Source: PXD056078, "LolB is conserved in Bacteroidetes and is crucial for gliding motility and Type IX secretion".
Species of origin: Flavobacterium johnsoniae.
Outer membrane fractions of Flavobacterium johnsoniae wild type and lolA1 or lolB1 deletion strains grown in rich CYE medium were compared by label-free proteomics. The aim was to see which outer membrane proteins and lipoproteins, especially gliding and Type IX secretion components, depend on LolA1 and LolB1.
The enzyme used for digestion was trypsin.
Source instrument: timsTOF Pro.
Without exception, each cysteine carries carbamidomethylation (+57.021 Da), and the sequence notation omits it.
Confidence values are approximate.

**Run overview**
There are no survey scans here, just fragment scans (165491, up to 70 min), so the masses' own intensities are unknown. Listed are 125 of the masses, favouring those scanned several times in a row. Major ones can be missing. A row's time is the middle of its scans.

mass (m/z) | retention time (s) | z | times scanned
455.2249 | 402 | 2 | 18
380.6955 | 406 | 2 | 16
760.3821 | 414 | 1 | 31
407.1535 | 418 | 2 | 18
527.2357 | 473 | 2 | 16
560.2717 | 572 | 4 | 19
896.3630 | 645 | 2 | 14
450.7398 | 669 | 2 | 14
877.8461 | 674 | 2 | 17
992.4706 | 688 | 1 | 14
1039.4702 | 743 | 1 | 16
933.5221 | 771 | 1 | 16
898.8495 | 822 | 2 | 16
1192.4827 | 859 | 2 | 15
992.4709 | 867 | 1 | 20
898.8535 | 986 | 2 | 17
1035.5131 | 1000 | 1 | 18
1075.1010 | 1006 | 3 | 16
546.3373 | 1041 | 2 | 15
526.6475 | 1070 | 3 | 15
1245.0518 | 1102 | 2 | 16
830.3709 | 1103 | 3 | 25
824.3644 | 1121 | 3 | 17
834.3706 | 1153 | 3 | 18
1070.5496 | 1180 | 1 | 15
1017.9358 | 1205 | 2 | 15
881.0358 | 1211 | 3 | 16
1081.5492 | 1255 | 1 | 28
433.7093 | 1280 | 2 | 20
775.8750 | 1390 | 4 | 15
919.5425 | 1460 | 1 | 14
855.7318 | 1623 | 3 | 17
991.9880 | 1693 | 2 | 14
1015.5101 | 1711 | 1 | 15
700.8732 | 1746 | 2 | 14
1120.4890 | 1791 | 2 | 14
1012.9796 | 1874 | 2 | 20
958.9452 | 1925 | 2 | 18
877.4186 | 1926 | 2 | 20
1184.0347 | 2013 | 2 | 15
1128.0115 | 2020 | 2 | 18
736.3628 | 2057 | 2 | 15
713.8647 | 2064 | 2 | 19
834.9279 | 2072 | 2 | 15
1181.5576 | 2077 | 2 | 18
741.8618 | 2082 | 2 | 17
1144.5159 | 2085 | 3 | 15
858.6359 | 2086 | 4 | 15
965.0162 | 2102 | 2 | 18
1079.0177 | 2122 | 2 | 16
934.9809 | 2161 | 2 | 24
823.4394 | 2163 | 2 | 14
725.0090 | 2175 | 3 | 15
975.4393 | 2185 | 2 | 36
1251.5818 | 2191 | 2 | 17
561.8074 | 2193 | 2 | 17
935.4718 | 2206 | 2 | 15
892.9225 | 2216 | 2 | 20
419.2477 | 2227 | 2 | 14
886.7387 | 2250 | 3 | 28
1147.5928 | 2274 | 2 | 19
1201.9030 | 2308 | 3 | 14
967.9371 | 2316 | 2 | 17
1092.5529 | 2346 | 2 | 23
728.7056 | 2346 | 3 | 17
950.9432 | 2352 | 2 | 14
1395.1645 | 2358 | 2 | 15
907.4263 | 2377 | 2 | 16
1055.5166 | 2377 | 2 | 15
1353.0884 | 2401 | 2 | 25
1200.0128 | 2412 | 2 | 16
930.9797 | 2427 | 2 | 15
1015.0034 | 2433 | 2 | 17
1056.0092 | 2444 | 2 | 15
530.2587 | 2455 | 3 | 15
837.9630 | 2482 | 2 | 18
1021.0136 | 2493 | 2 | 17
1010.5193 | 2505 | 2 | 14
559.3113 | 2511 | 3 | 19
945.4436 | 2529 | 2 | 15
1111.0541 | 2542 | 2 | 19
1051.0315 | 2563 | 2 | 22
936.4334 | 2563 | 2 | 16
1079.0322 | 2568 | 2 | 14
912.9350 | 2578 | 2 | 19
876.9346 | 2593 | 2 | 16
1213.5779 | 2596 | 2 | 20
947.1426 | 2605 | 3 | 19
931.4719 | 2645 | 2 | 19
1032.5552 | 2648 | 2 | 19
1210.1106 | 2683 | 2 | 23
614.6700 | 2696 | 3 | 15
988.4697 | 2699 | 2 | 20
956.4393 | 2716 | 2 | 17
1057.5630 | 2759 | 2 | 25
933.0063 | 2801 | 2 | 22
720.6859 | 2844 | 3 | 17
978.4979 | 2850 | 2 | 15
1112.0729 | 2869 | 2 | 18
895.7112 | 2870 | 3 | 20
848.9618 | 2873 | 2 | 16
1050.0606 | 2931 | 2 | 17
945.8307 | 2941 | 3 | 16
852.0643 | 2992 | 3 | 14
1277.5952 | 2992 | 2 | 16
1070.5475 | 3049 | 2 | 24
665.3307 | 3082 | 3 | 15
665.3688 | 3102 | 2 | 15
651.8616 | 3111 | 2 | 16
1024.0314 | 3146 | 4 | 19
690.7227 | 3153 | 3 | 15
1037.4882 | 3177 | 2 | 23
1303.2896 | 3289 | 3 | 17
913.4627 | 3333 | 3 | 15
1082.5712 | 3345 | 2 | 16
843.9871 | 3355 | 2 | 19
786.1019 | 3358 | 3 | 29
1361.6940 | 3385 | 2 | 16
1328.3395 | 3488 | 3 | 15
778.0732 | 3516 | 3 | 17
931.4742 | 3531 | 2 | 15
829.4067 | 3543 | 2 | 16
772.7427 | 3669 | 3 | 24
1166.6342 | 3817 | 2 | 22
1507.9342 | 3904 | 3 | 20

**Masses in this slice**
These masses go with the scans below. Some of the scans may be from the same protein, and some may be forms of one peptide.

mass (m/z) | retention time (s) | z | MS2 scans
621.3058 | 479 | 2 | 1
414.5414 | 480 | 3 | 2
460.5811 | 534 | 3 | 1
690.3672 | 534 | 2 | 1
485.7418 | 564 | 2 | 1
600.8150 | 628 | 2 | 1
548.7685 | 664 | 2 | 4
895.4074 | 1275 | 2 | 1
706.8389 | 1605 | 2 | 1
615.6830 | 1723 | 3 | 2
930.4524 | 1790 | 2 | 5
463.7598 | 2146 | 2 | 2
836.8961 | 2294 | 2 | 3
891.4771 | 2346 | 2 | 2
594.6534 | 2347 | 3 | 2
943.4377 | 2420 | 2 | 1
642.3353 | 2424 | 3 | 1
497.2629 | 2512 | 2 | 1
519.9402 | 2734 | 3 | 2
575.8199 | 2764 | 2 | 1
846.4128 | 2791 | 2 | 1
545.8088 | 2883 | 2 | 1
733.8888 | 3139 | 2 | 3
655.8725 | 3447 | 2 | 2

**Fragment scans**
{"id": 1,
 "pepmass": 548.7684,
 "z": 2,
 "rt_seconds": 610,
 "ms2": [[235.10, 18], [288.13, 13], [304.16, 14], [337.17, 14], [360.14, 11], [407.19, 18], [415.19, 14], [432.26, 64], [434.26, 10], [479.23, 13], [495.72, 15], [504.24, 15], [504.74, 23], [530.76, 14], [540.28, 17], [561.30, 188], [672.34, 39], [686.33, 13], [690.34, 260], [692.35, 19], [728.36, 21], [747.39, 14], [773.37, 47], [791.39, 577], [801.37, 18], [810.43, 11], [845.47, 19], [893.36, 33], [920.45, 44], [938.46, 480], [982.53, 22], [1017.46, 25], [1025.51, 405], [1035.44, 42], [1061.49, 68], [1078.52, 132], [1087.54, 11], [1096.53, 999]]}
Interpreted peaks:
* 304.16 = y2 +ER
* 432.26 = y3 +K
* 561.30 = y4 +E
* 690.34 = y5 +E
* 791.39 = y6 +T
* 938.46 = y7 +F
* 1025.51 = y8 +S
* 407.19 = b4
* 672.34 = y5-H2O
* 337.17 = y5-NH3++
* 773.37 = y6-H2O
* 920.45 = y7-H2O
* 504.24 = y8-H2O++
* 504.74 = y8-NH3++
* 288.13 = b3-H2O
* 1096.53 = prec
* 360.14 = internal TEE
What it could be:
1) ASFTEEKER, probability 99%
Protein: O-succinylhomoserine sulfhydrylase (metZ, A5FJU8)

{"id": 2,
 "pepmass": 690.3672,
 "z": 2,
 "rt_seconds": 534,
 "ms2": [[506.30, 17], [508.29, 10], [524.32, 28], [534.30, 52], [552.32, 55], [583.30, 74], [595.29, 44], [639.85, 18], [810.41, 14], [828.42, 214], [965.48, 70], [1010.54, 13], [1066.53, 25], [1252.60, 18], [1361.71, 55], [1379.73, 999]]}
Interpreted peaks:
* 828.42 = y8
* 965.48 = y9 +H
* 1066.53 = y10 +T
* 583.30 = y11++ +V
* 639.85 = y12++ +I
* 552.32 = b5
* 810.41 = y8-H2O
* 534.30 = b5-H2O
* 524.32 = a5
* 1379.73 = prec
What it could be:
1) TIVTHPASTTHSK, probability 90%
Protein: O-succinylhomoserine sulfhydrylase (metZ, A5FJU8)

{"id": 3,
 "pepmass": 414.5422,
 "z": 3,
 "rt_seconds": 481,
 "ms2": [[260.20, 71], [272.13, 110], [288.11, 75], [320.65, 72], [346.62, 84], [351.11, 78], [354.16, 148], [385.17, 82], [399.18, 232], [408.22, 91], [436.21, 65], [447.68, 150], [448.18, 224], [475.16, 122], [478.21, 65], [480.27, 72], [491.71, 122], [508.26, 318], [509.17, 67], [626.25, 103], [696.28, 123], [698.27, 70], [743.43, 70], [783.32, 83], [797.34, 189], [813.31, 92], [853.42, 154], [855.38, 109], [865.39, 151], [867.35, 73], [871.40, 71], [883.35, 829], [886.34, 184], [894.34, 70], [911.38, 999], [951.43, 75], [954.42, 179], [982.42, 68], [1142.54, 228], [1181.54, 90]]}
Interpreted peaks:
* 260.20 = y2 +LK
* 436.21 = y7++
* 1142.54 = y9 +DR
* 508.26 = b4
* 797.34 = b6 +CE
* 399.18 = b6++
* 911.38 = b7 +N
* 982.42 = b8 +A
* 491.71 = b8++
* 894.34 = b7-NH3
* 447.68 = b7-NH3++
* 480.27 = a4
* 954.42 = a8
* 272.13 = internal DR
What it could be:
1) VDRHCENALK, probability 99%
Protein: O-succinylhomoserine sulfhydrylase (metZ, A5FJU8)

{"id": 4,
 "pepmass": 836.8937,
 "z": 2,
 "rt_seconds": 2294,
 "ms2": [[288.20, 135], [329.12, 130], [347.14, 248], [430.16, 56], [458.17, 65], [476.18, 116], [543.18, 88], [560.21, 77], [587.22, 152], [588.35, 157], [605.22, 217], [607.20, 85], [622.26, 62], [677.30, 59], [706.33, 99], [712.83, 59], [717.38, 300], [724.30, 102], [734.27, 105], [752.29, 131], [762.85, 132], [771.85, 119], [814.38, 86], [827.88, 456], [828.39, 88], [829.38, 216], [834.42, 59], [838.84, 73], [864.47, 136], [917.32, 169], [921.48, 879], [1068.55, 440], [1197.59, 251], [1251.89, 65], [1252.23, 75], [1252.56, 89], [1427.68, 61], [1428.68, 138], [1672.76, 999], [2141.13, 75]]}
Interpreted peaks:
* 288.20 = y2 +IR
* 588.35 = y5 +TQA
* 717.38 = y6 +E
* 864.47 = y7 +F
* 921.48 = y8 +G
* 1068.55 = y9 +F
* 1197.59 = y10 +E
* 1427.68 = y12 +TE
* 347.14 = b3 +MNT
* 476.18 = b4 +E
* 605.22 = b5 +E
* 752.29 = b6 +F
* 762.85 = y13-NH3++
* 458.17 = b4-H2O
* 587.22 = b5-H2O
* 734.27 = b6-H2O
* 724.30 = a6
* 827.88 = prec-H2O++
* 1672.76 = prec
What it could be:
1) MNTEEFGFETQAIR, probability 90%
Protein: O-succinylhomoserine sulfhydrylase (metZ, A5FJU8)

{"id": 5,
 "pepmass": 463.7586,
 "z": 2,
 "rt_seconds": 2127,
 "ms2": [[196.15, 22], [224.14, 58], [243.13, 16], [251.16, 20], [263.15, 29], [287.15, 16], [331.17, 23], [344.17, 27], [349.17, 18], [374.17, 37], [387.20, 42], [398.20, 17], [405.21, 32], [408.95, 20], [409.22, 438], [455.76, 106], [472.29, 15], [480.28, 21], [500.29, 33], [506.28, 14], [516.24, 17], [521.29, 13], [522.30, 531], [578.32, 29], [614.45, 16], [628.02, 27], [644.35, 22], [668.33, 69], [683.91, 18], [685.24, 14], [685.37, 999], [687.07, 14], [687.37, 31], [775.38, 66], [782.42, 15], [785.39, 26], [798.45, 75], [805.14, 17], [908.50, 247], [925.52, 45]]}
Interpreted peaks:
* 409.22 = y3 +FSR
* 522.30 = y4 +L
* 685.37 = y5 +Y
* 798.45 = y6 +I
* 405.21 = b3 +QIY
* 668.33 = y5-NH3
* 224.14 = b2-H2O
* 387.20 = b3-H2O
* 500.29 = b4-H2O
What it could be:
1) QIYLFSR, probability 99%
Protein: O-succinylhomoserine sulfhydrylase (metZ, A5FJU8)

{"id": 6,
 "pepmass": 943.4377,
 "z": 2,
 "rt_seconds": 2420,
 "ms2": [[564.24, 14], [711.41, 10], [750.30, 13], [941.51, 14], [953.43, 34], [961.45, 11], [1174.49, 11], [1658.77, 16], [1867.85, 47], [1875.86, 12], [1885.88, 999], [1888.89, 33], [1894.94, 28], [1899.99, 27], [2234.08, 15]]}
Interpreted peaks:
* 564.24 = y4
* 1174.49 = y9
* 1658.77 = y13
* 1885.88 = prec
What it could be:
1) NIEEILTDHAWCEQK, probability 60%
Protein: tRNA-(Ms[2]io[6]A)-hydroxylase (SAMN05444388_104175, A0A1M5MIA4), if the peptide is right

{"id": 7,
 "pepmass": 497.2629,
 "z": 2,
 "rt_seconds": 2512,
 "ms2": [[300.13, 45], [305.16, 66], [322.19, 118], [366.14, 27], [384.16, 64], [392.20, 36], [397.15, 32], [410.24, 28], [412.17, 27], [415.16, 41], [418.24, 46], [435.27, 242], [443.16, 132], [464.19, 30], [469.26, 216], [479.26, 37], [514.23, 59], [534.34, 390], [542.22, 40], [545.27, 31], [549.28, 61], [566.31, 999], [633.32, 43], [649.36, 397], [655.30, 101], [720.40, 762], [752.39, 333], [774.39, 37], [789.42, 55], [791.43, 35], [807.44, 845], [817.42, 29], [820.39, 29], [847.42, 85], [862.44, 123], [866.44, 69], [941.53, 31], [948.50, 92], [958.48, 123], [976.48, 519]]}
Interpreted peaks:
* 322.19 = y2 +FR
* 435.27 = y3 +L
* 534.34 = y4 +V
* 649.36 = y5 +D
* 720.40 = y6 +A
* 807.44 = y7 +S
* 305.16 = y2-NH3
* 418.24 = y3-NH3
* 789.42 = y7-H2O
What it could be:
1) WSADVLFR, probability 99%
Protein: Phosphatidylcholine 1-acylhydrolase (SAMN05444388_10277, A0A1M5IGF8)

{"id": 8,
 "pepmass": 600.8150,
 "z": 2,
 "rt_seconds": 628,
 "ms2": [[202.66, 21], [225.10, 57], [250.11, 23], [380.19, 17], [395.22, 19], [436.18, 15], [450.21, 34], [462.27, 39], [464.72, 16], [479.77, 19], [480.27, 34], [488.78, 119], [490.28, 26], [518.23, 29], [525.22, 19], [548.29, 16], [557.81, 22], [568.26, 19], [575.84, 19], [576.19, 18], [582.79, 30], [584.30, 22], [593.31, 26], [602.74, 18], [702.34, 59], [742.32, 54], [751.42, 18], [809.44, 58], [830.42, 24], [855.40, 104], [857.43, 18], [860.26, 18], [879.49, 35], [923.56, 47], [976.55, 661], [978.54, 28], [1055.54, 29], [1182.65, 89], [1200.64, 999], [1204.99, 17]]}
Interpreted peaks:
* 751.42 = y6
* 879.49 = y7 +Q
* 976.55 = y8 +P
* 488.78 = y8++
* 225.10 = b2 +SH
* 450.21 = b4 +PQ
* 742.32 = b6 +YE
* 855.40 = b7 +I
* 479.77 = y8-H2O++
* 480.27 = y8-NH3++
* 548.29 = y9-H2O++
* 1200.64 = prec
* 518.23 = internal PQYE
What it could be:
1) SHPQYEIAKK, probability 90%
Protein: O-succinylhomoserine sulfhydrylase (metZ, A5FJU8)

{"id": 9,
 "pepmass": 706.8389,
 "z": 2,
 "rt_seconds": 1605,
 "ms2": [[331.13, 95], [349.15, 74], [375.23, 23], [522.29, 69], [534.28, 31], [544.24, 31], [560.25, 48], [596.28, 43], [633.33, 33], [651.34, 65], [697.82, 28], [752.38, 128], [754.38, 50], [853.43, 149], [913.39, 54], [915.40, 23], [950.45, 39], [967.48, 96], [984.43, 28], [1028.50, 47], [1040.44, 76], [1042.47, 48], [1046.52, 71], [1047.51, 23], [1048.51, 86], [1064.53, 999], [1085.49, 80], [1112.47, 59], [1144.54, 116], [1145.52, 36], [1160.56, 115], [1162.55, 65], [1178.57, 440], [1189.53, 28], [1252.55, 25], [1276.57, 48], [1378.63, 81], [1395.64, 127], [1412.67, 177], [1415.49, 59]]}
Interpreted peaks:
* 375.23 = y3 +VEK
* 522.29 = y4 +F
* 651.34 = y5 +E
* 752.38 = y6 +T
* 853.43 = y7 +T
* 967.48 = y8 +N
* 1064.53 = y9 +P
* 1178.57 = y10 +N
* 349.15 = b3 +FSN
* 560.25 = b5 +PN
* 633.33 = y5-H2O
* 950.45 = y8-NH3
* 1046.52 = y9-H2O
* 1047.51 = y9-NH3
* 1160.56 = y10-H2O
* 697.82 = prec-H2O++
* 1412.67 = prec
What it could be:
1) FSNPNTTEFVEK, probability 99%
Protein: O-succinylhomoserine sulfhydrylase (metZ, A5FJU8)

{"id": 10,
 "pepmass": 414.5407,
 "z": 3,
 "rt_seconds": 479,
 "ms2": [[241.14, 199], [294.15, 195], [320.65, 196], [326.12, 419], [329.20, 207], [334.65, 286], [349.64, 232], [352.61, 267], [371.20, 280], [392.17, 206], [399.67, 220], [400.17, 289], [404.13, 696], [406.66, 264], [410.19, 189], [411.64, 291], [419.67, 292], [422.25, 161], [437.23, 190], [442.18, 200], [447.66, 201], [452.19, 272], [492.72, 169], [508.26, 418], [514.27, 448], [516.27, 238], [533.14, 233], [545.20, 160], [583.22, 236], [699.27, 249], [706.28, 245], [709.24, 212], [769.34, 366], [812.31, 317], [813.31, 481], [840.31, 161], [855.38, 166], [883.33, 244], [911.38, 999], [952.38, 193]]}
Interpreted peaks:
* 514.27 = y8++
* 371.20 = b3 +VDR
* 508.26 = b4 +H
* 334.65 = b5++ +C
* 911.38 = b7 +EN
What it could be:
1) VDRHCENALK, probability 99%
Protein: O-succinylhomoserine sulfhydrylase (metZ, A5FJU8)

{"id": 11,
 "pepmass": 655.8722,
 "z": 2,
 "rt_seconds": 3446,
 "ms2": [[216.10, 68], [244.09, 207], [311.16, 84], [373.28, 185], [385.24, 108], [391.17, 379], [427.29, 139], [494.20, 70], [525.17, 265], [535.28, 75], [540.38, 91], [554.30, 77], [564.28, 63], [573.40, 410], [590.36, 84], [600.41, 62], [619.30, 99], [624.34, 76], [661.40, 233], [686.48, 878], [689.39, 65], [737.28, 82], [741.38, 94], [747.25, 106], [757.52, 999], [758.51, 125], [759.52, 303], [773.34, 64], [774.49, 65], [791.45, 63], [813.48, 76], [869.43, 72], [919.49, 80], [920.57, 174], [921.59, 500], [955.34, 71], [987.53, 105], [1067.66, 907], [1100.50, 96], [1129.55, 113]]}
Interpreted peaks: none made
What it could be: unknown

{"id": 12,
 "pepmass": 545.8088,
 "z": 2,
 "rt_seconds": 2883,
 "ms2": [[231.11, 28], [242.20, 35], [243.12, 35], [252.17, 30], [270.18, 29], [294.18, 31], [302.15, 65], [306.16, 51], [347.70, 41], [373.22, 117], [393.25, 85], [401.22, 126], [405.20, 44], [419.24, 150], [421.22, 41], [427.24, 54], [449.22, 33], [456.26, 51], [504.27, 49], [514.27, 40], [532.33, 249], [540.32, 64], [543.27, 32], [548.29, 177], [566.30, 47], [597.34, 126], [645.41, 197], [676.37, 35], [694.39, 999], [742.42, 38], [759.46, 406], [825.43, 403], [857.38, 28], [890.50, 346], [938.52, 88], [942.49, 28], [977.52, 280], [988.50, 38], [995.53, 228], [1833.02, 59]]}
Interpreted peaks:
* 306.16 = y2 +MR
* 419.24 = y3 +L
* 532.33 = y4 +L
* 645.41 = y5 +L
* 759.46 = y6 +N
* 890.50 = y7 +M
* 977.52 = y8 +S
* 742.42 = y6-NH3
What it could be:
1) LSMNLLLMR, probability 99%
Protein: Filamentation induced by cAMP protein Fic (Fjoh_4508, A5FBB3)

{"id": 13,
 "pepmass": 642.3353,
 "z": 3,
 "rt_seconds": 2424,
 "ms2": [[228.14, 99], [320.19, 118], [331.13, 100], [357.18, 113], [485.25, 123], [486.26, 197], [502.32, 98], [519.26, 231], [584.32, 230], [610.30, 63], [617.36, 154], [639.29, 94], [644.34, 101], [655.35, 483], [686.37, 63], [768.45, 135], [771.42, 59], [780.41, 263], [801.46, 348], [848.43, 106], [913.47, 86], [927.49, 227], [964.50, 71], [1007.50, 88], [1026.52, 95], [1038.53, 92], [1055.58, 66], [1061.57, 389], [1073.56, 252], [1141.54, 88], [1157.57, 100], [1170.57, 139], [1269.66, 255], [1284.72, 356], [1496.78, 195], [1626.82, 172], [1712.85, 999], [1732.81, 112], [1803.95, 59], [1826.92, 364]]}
Interpreted peaks:
* 485.25 = y3 +FYR
* 584.32 = y4 +V
* 655.35 = y5 +A
* 768.45 = y6 +L
* 1026.52 = y8 +EE
* 1141.54 = y9 +D
* 1269.66 = y10 +K
* 1496.78 = y12 +NI
* 1712.85 = y14 +SE
* 913.47 = y15++ +L
* 1157.57 = b10
* 848.43 = y14-NH3++
* 331.13 = internal SEN
* 357.18 = internal ENI
What it could be:
1) VLSENIKDEELAVFYR, probability 99%
Protein: tRNA-(Ms[2]io[6]A)-hydroxylase (SAMN05444388_104175, A0A1M5MIA4)

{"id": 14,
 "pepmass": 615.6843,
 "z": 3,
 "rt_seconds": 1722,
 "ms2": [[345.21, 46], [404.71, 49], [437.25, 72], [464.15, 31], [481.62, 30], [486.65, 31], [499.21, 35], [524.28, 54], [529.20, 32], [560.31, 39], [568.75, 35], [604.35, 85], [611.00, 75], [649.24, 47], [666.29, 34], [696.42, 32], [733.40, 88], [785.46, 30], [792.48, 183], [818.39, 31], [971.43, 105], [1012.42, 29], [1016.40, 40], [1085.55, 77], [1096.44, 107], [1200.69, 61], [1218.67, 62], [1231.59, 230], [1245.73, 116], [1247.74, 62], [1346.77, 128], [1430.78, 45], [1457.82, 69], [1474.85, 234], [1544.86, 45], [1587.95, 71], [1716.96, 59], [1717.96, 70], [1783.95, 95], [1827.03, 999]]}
Interpreted peaks:
* 792.48 = y7
* 1245.73 = y11
* 1346.77 = y12 +T
* 1474.85 = y13 +Q
* 1587.95 = y14 +L
* 1716.96 = y15 +E
* 1457.82 = y13-NH3
* 785.46 = y14-H2O++
* 1430.78 = b13-H2O
* 1544.86 = b14-NH3
* 1717.96 = y15 iso1
What it could be:
1) QELQTSRPLPNIALHK, probability 90%
Protein: Filamentation induced by cAMP protein Fic (Fjoh_4508, A5FBB3)

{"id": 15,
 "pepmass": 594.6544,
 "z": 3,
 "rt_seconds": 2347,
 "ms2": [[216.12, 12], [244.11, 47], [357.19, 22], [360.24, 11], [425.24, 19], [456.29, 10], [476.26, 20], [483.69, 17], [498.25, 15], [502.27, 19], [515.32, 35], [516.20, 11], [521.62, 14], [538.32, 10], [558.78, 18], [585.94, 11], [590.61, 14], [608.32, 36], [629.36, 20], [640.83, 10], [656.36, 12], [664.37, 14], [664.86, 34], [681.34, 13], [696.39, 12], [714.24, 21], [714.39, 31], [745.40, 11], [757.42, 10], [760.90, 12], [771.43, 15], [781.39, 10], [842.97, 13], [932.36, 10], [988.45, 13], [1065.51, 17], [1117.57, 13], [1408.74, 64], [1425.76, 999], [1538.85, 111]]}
Interpreted peaks:
* 515.32 = y5
* 629.36 = y6 +N
* 558.78 = y10++
* 608.32 = y11++ +V
* 664.86 = y12++ +L
* 1425.76 = y13 +P
* 1538.85 = y14 +I
* 244.11 = b2 +GW
* 357.19 = b3 +I
* 1408.74 = y13-NH3
What it could be:
1) GWIPLVDKEDNPGLTK, probability 90%
Protein: Phosphatidylcholine 1-acylhydrolase (SAMN05444388_10277, A0A1M5IGF8)

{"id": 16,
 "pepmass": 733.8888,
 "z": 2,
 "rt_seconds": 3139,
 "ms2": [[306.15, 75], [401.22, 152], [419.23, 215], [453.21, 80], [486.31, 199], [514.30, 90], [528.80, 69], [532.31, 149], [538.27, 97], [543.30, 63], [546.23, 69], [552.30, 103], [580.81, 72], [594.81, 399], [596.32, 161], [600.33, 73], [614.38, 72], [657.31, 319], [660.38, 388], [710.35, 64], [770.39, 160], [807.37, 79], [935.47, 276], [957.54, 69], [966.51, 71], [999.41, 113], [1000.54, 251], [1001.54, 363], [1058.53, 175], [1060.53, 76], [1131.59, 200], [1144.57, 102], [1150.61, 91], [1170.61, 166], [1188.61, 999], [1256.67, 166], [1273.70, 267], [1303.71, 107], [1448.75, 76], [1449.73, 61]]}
Interpreted peaks:
* 807.37 = y7
* 935.47 = y8 +K
* 419.23 = b4
* 532.31 = b5 +I
* 1131.59 = b10
* 1188.61 = b11 +G
* 594.81 = b11++
* 401.22 = b4-H2O
* 514.30 = b5-H2O
* 1170.61 = b11-H2O
* 306.15 = internal GFT
What it could be:
1) LGFTIKPENMGIF, probability 99%
Protein: Phosphatidylcholine 1-acylhydrolase (SAMN05444388_10277, A0A1M5IGF8)

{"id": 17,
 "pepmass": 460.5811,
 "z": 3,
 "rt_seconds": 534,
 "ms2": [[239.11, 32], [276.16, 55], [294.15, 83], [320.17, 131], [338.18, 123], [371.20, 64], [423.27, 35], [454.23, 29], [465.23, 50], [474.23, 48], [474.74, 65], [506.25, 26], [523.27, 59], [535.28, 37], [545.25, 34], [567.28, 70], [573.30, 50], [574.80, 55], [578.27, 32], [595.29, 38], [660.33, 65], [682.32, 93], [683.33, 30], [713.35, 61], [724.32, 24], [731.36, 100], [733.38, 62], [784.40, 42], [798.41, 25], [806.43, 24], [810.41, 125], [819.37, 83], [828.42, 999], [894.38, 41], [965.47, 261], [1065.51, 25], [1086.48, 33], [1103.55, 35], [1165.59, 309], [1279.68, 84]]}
Interpreted peaks:
* 371.20 = y3 +HSK
* 573.30 = y5 +TT
* 660.33 = y6 +S
* 731.36 = y7 +A
* 828.42 = y8 +P
* 965.47 = y9 +H
* 1165.59 = y11 +VT
* 713.35 = y7-H2O
* 810.41 = y8-H2O
* 474.23 = y9-H2O++
* 239.11 = internal TH
* 320.17 = internal VTH-H2O
* 338.18 = internal VTH
What it could be:
1) TIVTHPASTTHSK, probability 99%
Protein: O-succinylhomoserine sulfhydrylase (metZ, A5FJU8)

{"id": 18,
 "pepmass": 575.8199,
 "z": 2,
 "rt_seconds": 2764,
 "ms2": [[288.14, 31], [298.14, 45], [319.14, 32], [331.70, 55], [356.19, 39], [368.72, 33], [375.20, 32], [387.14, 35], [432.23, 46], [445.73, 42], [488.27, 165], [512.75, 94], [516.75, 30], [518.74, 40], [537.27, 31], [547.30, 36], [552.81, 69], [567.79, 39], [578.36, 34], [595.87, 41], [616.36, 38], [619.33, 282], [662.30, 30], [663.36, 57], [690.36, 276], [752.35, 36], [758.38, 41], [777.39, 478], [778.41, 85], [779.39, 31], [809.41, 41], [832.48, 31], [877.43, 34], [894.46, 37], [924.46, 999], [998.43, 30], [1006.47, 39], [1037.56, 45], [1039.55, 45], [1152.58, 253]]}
Interpreted peaks:
* 375.20 = y3 +EAR
* 619.33 = y5 +MI
* 690.36 = y6 +A
* 777.39 = y7 +S
* 924.46 = y8 +F
* 663.36 = b6
What it could be:
1) LLFSAMIEAR, probability 99%
Protein: tRNA-(Ms[2]io[6]A)-hydroxylase (SAMN05444388_104175, A0A1M5MIA4)

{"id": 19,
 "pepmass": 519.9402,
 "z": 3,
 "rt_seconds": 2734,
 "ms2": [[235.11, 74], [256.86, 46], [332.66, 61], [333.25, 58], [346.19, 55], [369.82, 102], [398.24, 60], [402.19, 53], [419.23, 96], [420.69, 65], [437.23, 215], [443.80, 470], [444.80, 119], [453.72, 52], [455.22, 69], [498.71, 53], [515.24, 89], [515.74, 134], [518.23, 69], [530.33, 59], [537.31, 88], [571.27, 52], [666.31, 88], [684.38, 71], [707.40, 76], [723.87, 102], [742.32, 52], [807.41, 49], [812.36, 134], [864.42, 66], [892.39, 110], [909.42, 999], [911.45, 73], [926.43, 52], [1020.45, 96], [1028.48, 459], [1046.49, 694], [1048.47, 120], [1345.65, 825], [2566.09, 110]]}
Interpreted peaks:
* 346.19 = y3 +NGR
* 518.23 = y5 +DG
* 812.36 = y7 +FF
* 909.42 = y8 +P
* 455.22 = y8++
* 1046.49 = y9 +H
* 1345.65 = y11 +WI
* 892.39 = y8-NH3
* 1028.48 = y9-H2O
* 571.27 = y10-H2O++
* 437.23 = internal WIH
What it could be:
1) LVWIHPFFDGNGR, probability 99%
Protein: Filamentation induced by cAMP protein Fic (Fjoh_4508, A5FBB3)

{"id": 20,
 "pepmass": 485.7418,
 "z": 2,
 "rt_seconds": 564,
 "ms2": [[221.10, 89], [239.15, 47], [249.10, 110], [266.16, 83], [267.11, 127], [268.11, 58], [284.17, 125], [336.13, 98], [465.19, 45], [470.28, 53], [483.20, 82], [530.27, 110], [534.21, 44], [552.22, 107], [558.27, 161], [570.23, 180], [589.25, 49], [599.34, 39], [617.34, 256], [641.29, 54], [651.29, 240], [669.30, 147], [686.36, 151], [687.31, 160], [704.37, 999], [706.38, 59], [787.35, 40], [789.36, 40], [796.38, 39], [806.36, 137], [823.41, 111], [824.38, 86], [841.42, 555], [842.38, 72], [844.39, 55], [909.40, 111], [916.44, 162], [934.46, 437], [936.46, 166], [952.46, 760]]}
Interpreted peaks:
* 470.28 = y4
* 617.34 = y5 +F
* 704.37 = y6 +S
* 841.42 = y7 +H
* 267.11 = b2 +EH
* 687.31 = b6
* 824.38 = b7 +H
* 266.16 = y2-H2O
* 599.34 = y5-H2O
* 686.36 = y6-H2O
* 823.41 = y7-H2O
* 249.10 = b2-H2O
* 336.13 = b3-H2O
* 483.20 = b4-H2O
* 570.23 = b5-H2O
* 669.30 = b6-H2O
* 806.36 = b7-H2O
* 796.38 = a7
What it could be:
1) EHSFSVHK, probability 99%
Protein: Phosphatidylcholine 1-acylhydrolase (SAMN05444388_10277, A0A1M5IGF8)

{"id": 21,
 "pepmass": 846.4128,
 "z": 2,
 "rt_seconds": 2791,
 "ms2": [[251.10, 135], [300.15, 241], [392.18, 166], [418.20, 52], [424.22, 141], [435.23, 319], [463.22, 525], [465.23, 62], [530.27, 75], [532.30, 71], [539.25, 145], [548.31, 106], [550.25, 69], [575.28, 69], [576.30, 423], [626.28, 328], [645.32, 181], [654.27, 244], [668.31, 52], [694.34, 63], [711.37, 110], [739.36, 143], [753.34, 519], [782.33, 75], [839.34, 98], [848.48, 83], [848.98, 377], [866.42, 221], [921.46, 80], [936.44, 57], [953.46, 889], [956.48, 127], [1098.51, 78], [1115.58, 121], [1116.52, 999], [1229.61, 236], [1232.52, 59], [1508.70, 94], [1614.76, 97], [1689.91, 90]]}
Interpreted peaks:
* 424.22 = y3 +NYK
* 539.25 = y4 +D
* 654.27 = y5 +D
* 753.34 = y6 +V
* 866.42 = y7 +I
* 953.46 = y8 +S
* 1116.52 = y9 +Y
* 1229.61 = y10 +L
* 300.15 = b3 +AID
* 463.22 = b4 +Y
* 576.30 = b5 +L
* 739.36 = b6 +Y
* 936.44 = y8-NH3
* 1098.51 = y9-H2O
* 550.25 = y9-NH3++
* 921.46 = b8-H2O
* 435.23 = a4
* 548.31 = a5
* 711.37 = a6
* 392.18 = internal IDY
What it could be:
1) AIDYLYSIVDDNYK, probability 99%
Protein: Filamentation induced by cAMP protein Fic (Fjoh_4508, A5FBB3)

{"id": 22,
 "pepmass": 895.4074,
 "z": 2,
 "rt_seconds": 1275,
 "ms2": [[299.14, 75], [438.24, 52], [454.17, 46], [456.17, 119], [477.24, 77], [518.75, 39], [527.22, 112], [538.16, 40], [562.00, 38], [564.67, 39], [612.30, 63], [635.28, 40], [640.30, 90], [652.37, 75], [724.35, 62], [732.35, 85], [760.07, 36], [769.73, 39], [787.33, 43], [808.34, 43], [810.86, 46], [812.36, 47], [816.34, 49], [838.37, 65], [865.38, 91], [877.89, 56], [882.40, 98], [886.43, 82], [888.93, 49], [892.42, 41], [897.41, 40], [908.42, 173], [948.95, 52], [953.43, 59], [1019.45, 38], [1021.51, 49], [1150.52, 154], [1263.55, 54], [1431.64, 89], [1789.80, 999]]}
Interpreted peaks:
* 438.24 = y3 +YQK
* 908.42 = y8
* 518.75 = y9++ +Q
* 1150.52 = y10 +N
* 732.35 = y13++ +EAL
* 456.17 = b3 +YYE
* 527.22 = b4 +A
* 640.30 = b5 +L
* 882.40 = b7 +NQ
* 953.43 = b8 +A
* 1019.45 = y9-NH3
* 865.38 = b7-NH3
* 299.14 = a2
* 612.30 = a5
* 477.24 = internal YEAL
What it could be:
1) YYEALNQANNGNYQK, probability 99%
Protein: Filamentation induced by cAMP protein Fic (Fjoh_4508, A5FBB3)

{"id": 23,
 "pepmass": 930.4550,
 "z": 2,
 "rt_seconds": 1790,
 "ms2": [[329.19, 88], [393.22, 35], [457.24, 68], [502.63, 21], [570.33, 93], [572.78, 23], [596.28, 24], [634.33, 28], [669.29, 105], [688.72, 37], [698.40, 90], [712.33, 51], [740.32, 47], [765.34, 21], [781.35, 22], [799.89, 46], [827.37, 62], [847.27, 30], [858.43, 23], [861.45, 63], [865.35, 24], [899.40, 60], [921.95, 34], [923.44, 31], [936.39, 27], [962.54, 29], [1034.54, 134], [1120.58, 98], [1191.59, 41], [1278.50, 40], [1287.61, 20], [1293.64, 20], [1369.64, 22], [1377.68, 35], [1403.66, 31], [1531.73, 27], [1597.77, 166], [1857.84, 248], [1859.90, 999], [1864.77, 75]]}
Interpreted peaks:
* 329.19 = y3 +PGR
* 570.33 = y5 +IQ
* 698.40 = y6 +Q
* 861.45 = y7 +Y
* 1120.58 = y10 +SAT
* 1191.59 = y11 +A
* 1377.68 = y13 +GE
* 1597.77 = y15 +GY
* 669.29 = b6
* 740.32 = b7 +A
* 827.37 = b8 +S
* 1403.66 = b13
* 1531.73 = b14 +Q
* 712.33 = a7
* 921.95 = prec-NH3++
* 1859.90 = prec
What it could be:
1) YVGYGEASATYQIQPGR, probability 99%
Protein: Phosphatidylcholine 1-acylhydrolase (SAMN05444388_10277, A0A1M5IGF8)

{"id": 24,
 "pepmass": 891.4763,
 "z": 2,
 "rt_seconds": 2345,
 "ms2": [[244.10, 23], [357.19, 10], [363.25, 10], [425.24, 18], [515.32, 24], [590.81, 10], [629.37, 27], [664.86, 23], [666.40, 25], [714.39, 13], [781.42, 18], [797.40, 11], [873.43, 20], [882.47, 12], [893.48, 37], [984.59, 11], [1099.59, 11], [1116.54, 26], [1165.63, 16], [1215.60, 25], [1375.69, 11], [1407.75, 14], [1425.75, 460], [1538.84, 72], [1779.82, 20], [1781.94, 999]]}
Same neutral mass as scan 15, in a different charge state and at about the same time. Shared peaks include scan 15's b3, y5, y6, y12++, y13 and y14.
Interpreted peaks:
* 515.32 = y5
* 629.37 = y6 +N
* 873.43 = y8 +ED
* 1116.54 = y10 +DK
* 1215.60 = y11 +V
* 664.86 = y12++ +L
* 1425.75 = y13 +P
* 1538.84 = y14 +I
* 357.19 = b3 +GWI
* 666.40 = b6 +PLV
* 781.42 = b7 +D
* 1407.75 = y13-H2O
* 882.47 = prec-H2O++
* 1781.94 = prec
What it could be:
1) GWIPLVDKEDNPGLTK, probability 99%
Protein: Phosphatidylcholine 1-acylhydrolase (SAMN05444388_10277, A0A1M5IGF8)

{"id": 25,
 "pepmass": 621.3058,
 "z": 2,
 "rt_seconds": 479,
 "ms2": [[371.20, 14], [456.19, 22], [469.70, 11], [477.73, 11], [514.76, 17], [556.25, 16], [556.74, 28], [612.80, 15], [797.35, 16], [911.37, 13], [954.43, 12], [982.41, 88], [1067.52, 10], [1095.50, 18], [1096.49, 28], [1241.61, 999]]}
Interpreted peaks:
* 371.20 = b3 +VDR
* 911.37 = b7
* 456.19 = b7++
* 982.41 = b8 +A
* 1095.50 = b9 +L
* 612.80 = prec-NH3++
What it could be:
1) VDRHCENALK, probability 90%
Protein: O-succinylhomoserine sulfhydrylase (metZ, A5FJU8)

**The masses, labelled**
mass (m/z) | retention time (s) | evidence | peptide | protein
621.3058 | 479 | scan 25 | VDRHCENALK | metZ
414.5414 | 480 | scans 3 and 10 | VDRHCENALK | metZ
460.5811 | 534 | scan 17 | TIVTHPASTTHSK | metZ
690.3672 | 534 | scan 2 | TIVTHPASTTHSK | metZ
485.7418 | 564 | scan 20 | EHSFSVHK | Phosphatidylcholine 1-acylhydrolase (A0A1M5IGF8)
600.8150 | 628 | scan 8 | SHPQYEIAKK | metZ
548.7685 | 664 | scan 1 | ASFTEEKER | metZ
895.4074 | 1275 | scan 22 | YYEALNQANNGNYQK | Filamentation induced by cAMP protein Fic (A5FBB3)
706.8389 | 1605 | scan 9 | FSNPNTTEFVEK | metZ
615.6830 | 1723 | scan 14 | QELQTSRPLPNIALHK | Filamentation induced by cAMP protein Fic (A5FBB3)
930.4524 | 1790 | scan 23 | YVGYGEASATYQIQPGR | Phosphatidylcholine 1-acylhydrolase (A0A1M5IGF8)
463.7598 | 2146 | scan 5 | QIYLFSR | metZ
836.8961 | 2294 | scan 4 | MNTEEFGFETQAIR | metZ
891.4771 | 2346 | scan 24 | GWIPLVDKEDNPGLTK | Phosphatidylcholine 1-acylhydrolase (A0A1M5IGF8)
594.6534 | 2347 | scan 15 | GWIPLVDKEDNPGLTK | Phosphatidylcholine 1-acylhydrolase (A0A1M5IGF8)
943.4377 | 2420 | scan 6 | NIEEILTDHAWCEQK (uncertain) | tRNA-(Ms[2]io[6]A)-hydroxylase (A0A1M5MIA4), if the peptide is right
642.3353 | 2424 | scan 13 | VLSENIKDEELAVFYR | tRNA-(Ms[2]io[6]A)-hydroxylase (A0A1M5MIA4)
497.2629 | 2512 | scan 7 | WSADVLFR | Phosphatidylcholine 1-acylhydrolase (A0A1M5IGF8)
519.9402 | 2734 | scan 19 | LVWIHPFFDGNGR | Filamentation induced by cAMP protein Fic (A5FBB3)
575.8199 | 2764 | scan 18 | LLFSAMIEAR | tRNA-(Ms[2]io[6]A)-hydroxylase (A0A1M5MIA4)
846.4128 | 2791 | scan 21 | AIDYLYSIVDDNYK | Filamentation induced by cAMP protein Fic (A5FBB3)
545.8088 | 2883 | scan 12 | LSMNLLLMR | Filamentation induced by cAMP protein Fic (A5FBB3)
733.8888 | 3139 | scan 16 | LGFTIKPENMGIF | Phosphatidylcholine 1-acylhydrolase (A0A1M5IGF8)
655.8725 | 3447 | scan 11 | no label | -

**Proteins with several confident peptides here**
- Scans 1, 2, 3, 4, 5, 8, 9, 10, 17 and 25: 7 peptides of O-succinylhomoserine sulfhydrylase (metZ, A5FJU8). These scans cover residues 1-14, 45-53, 59-70, 230-236, 261-270, 291-300 and 341-353 of its 390 residues.
- Scans 7, 15, 16, 20, 23 and 24: 5 peptides of Phosphatidylcholine 1-acylhydrolase (SAMN05444388_10277, A0A1M5IGF8). These scans cover residues 37-44, 170-210 and 261-273 of its 273 residues.
- Scans 12, 14, 19, 21 and 22: 5 peptides of Filamentation induced by cAMP protein Fic (Fjoh_4508, A5FBB3). These scans cover residues 24-39, 92-105, 181-193, 197-205 and 221-235 of its 317 residues.
- Scans 13 and 18: 2 peptides of tRNA-(Ms[2]io[6]A)-hydroxylase (SAMN05444388_104175, A0A1M5MIA4). These scans cover residues 114-123 and 130-145 of its 197 residues. Scan 6 may belong here too.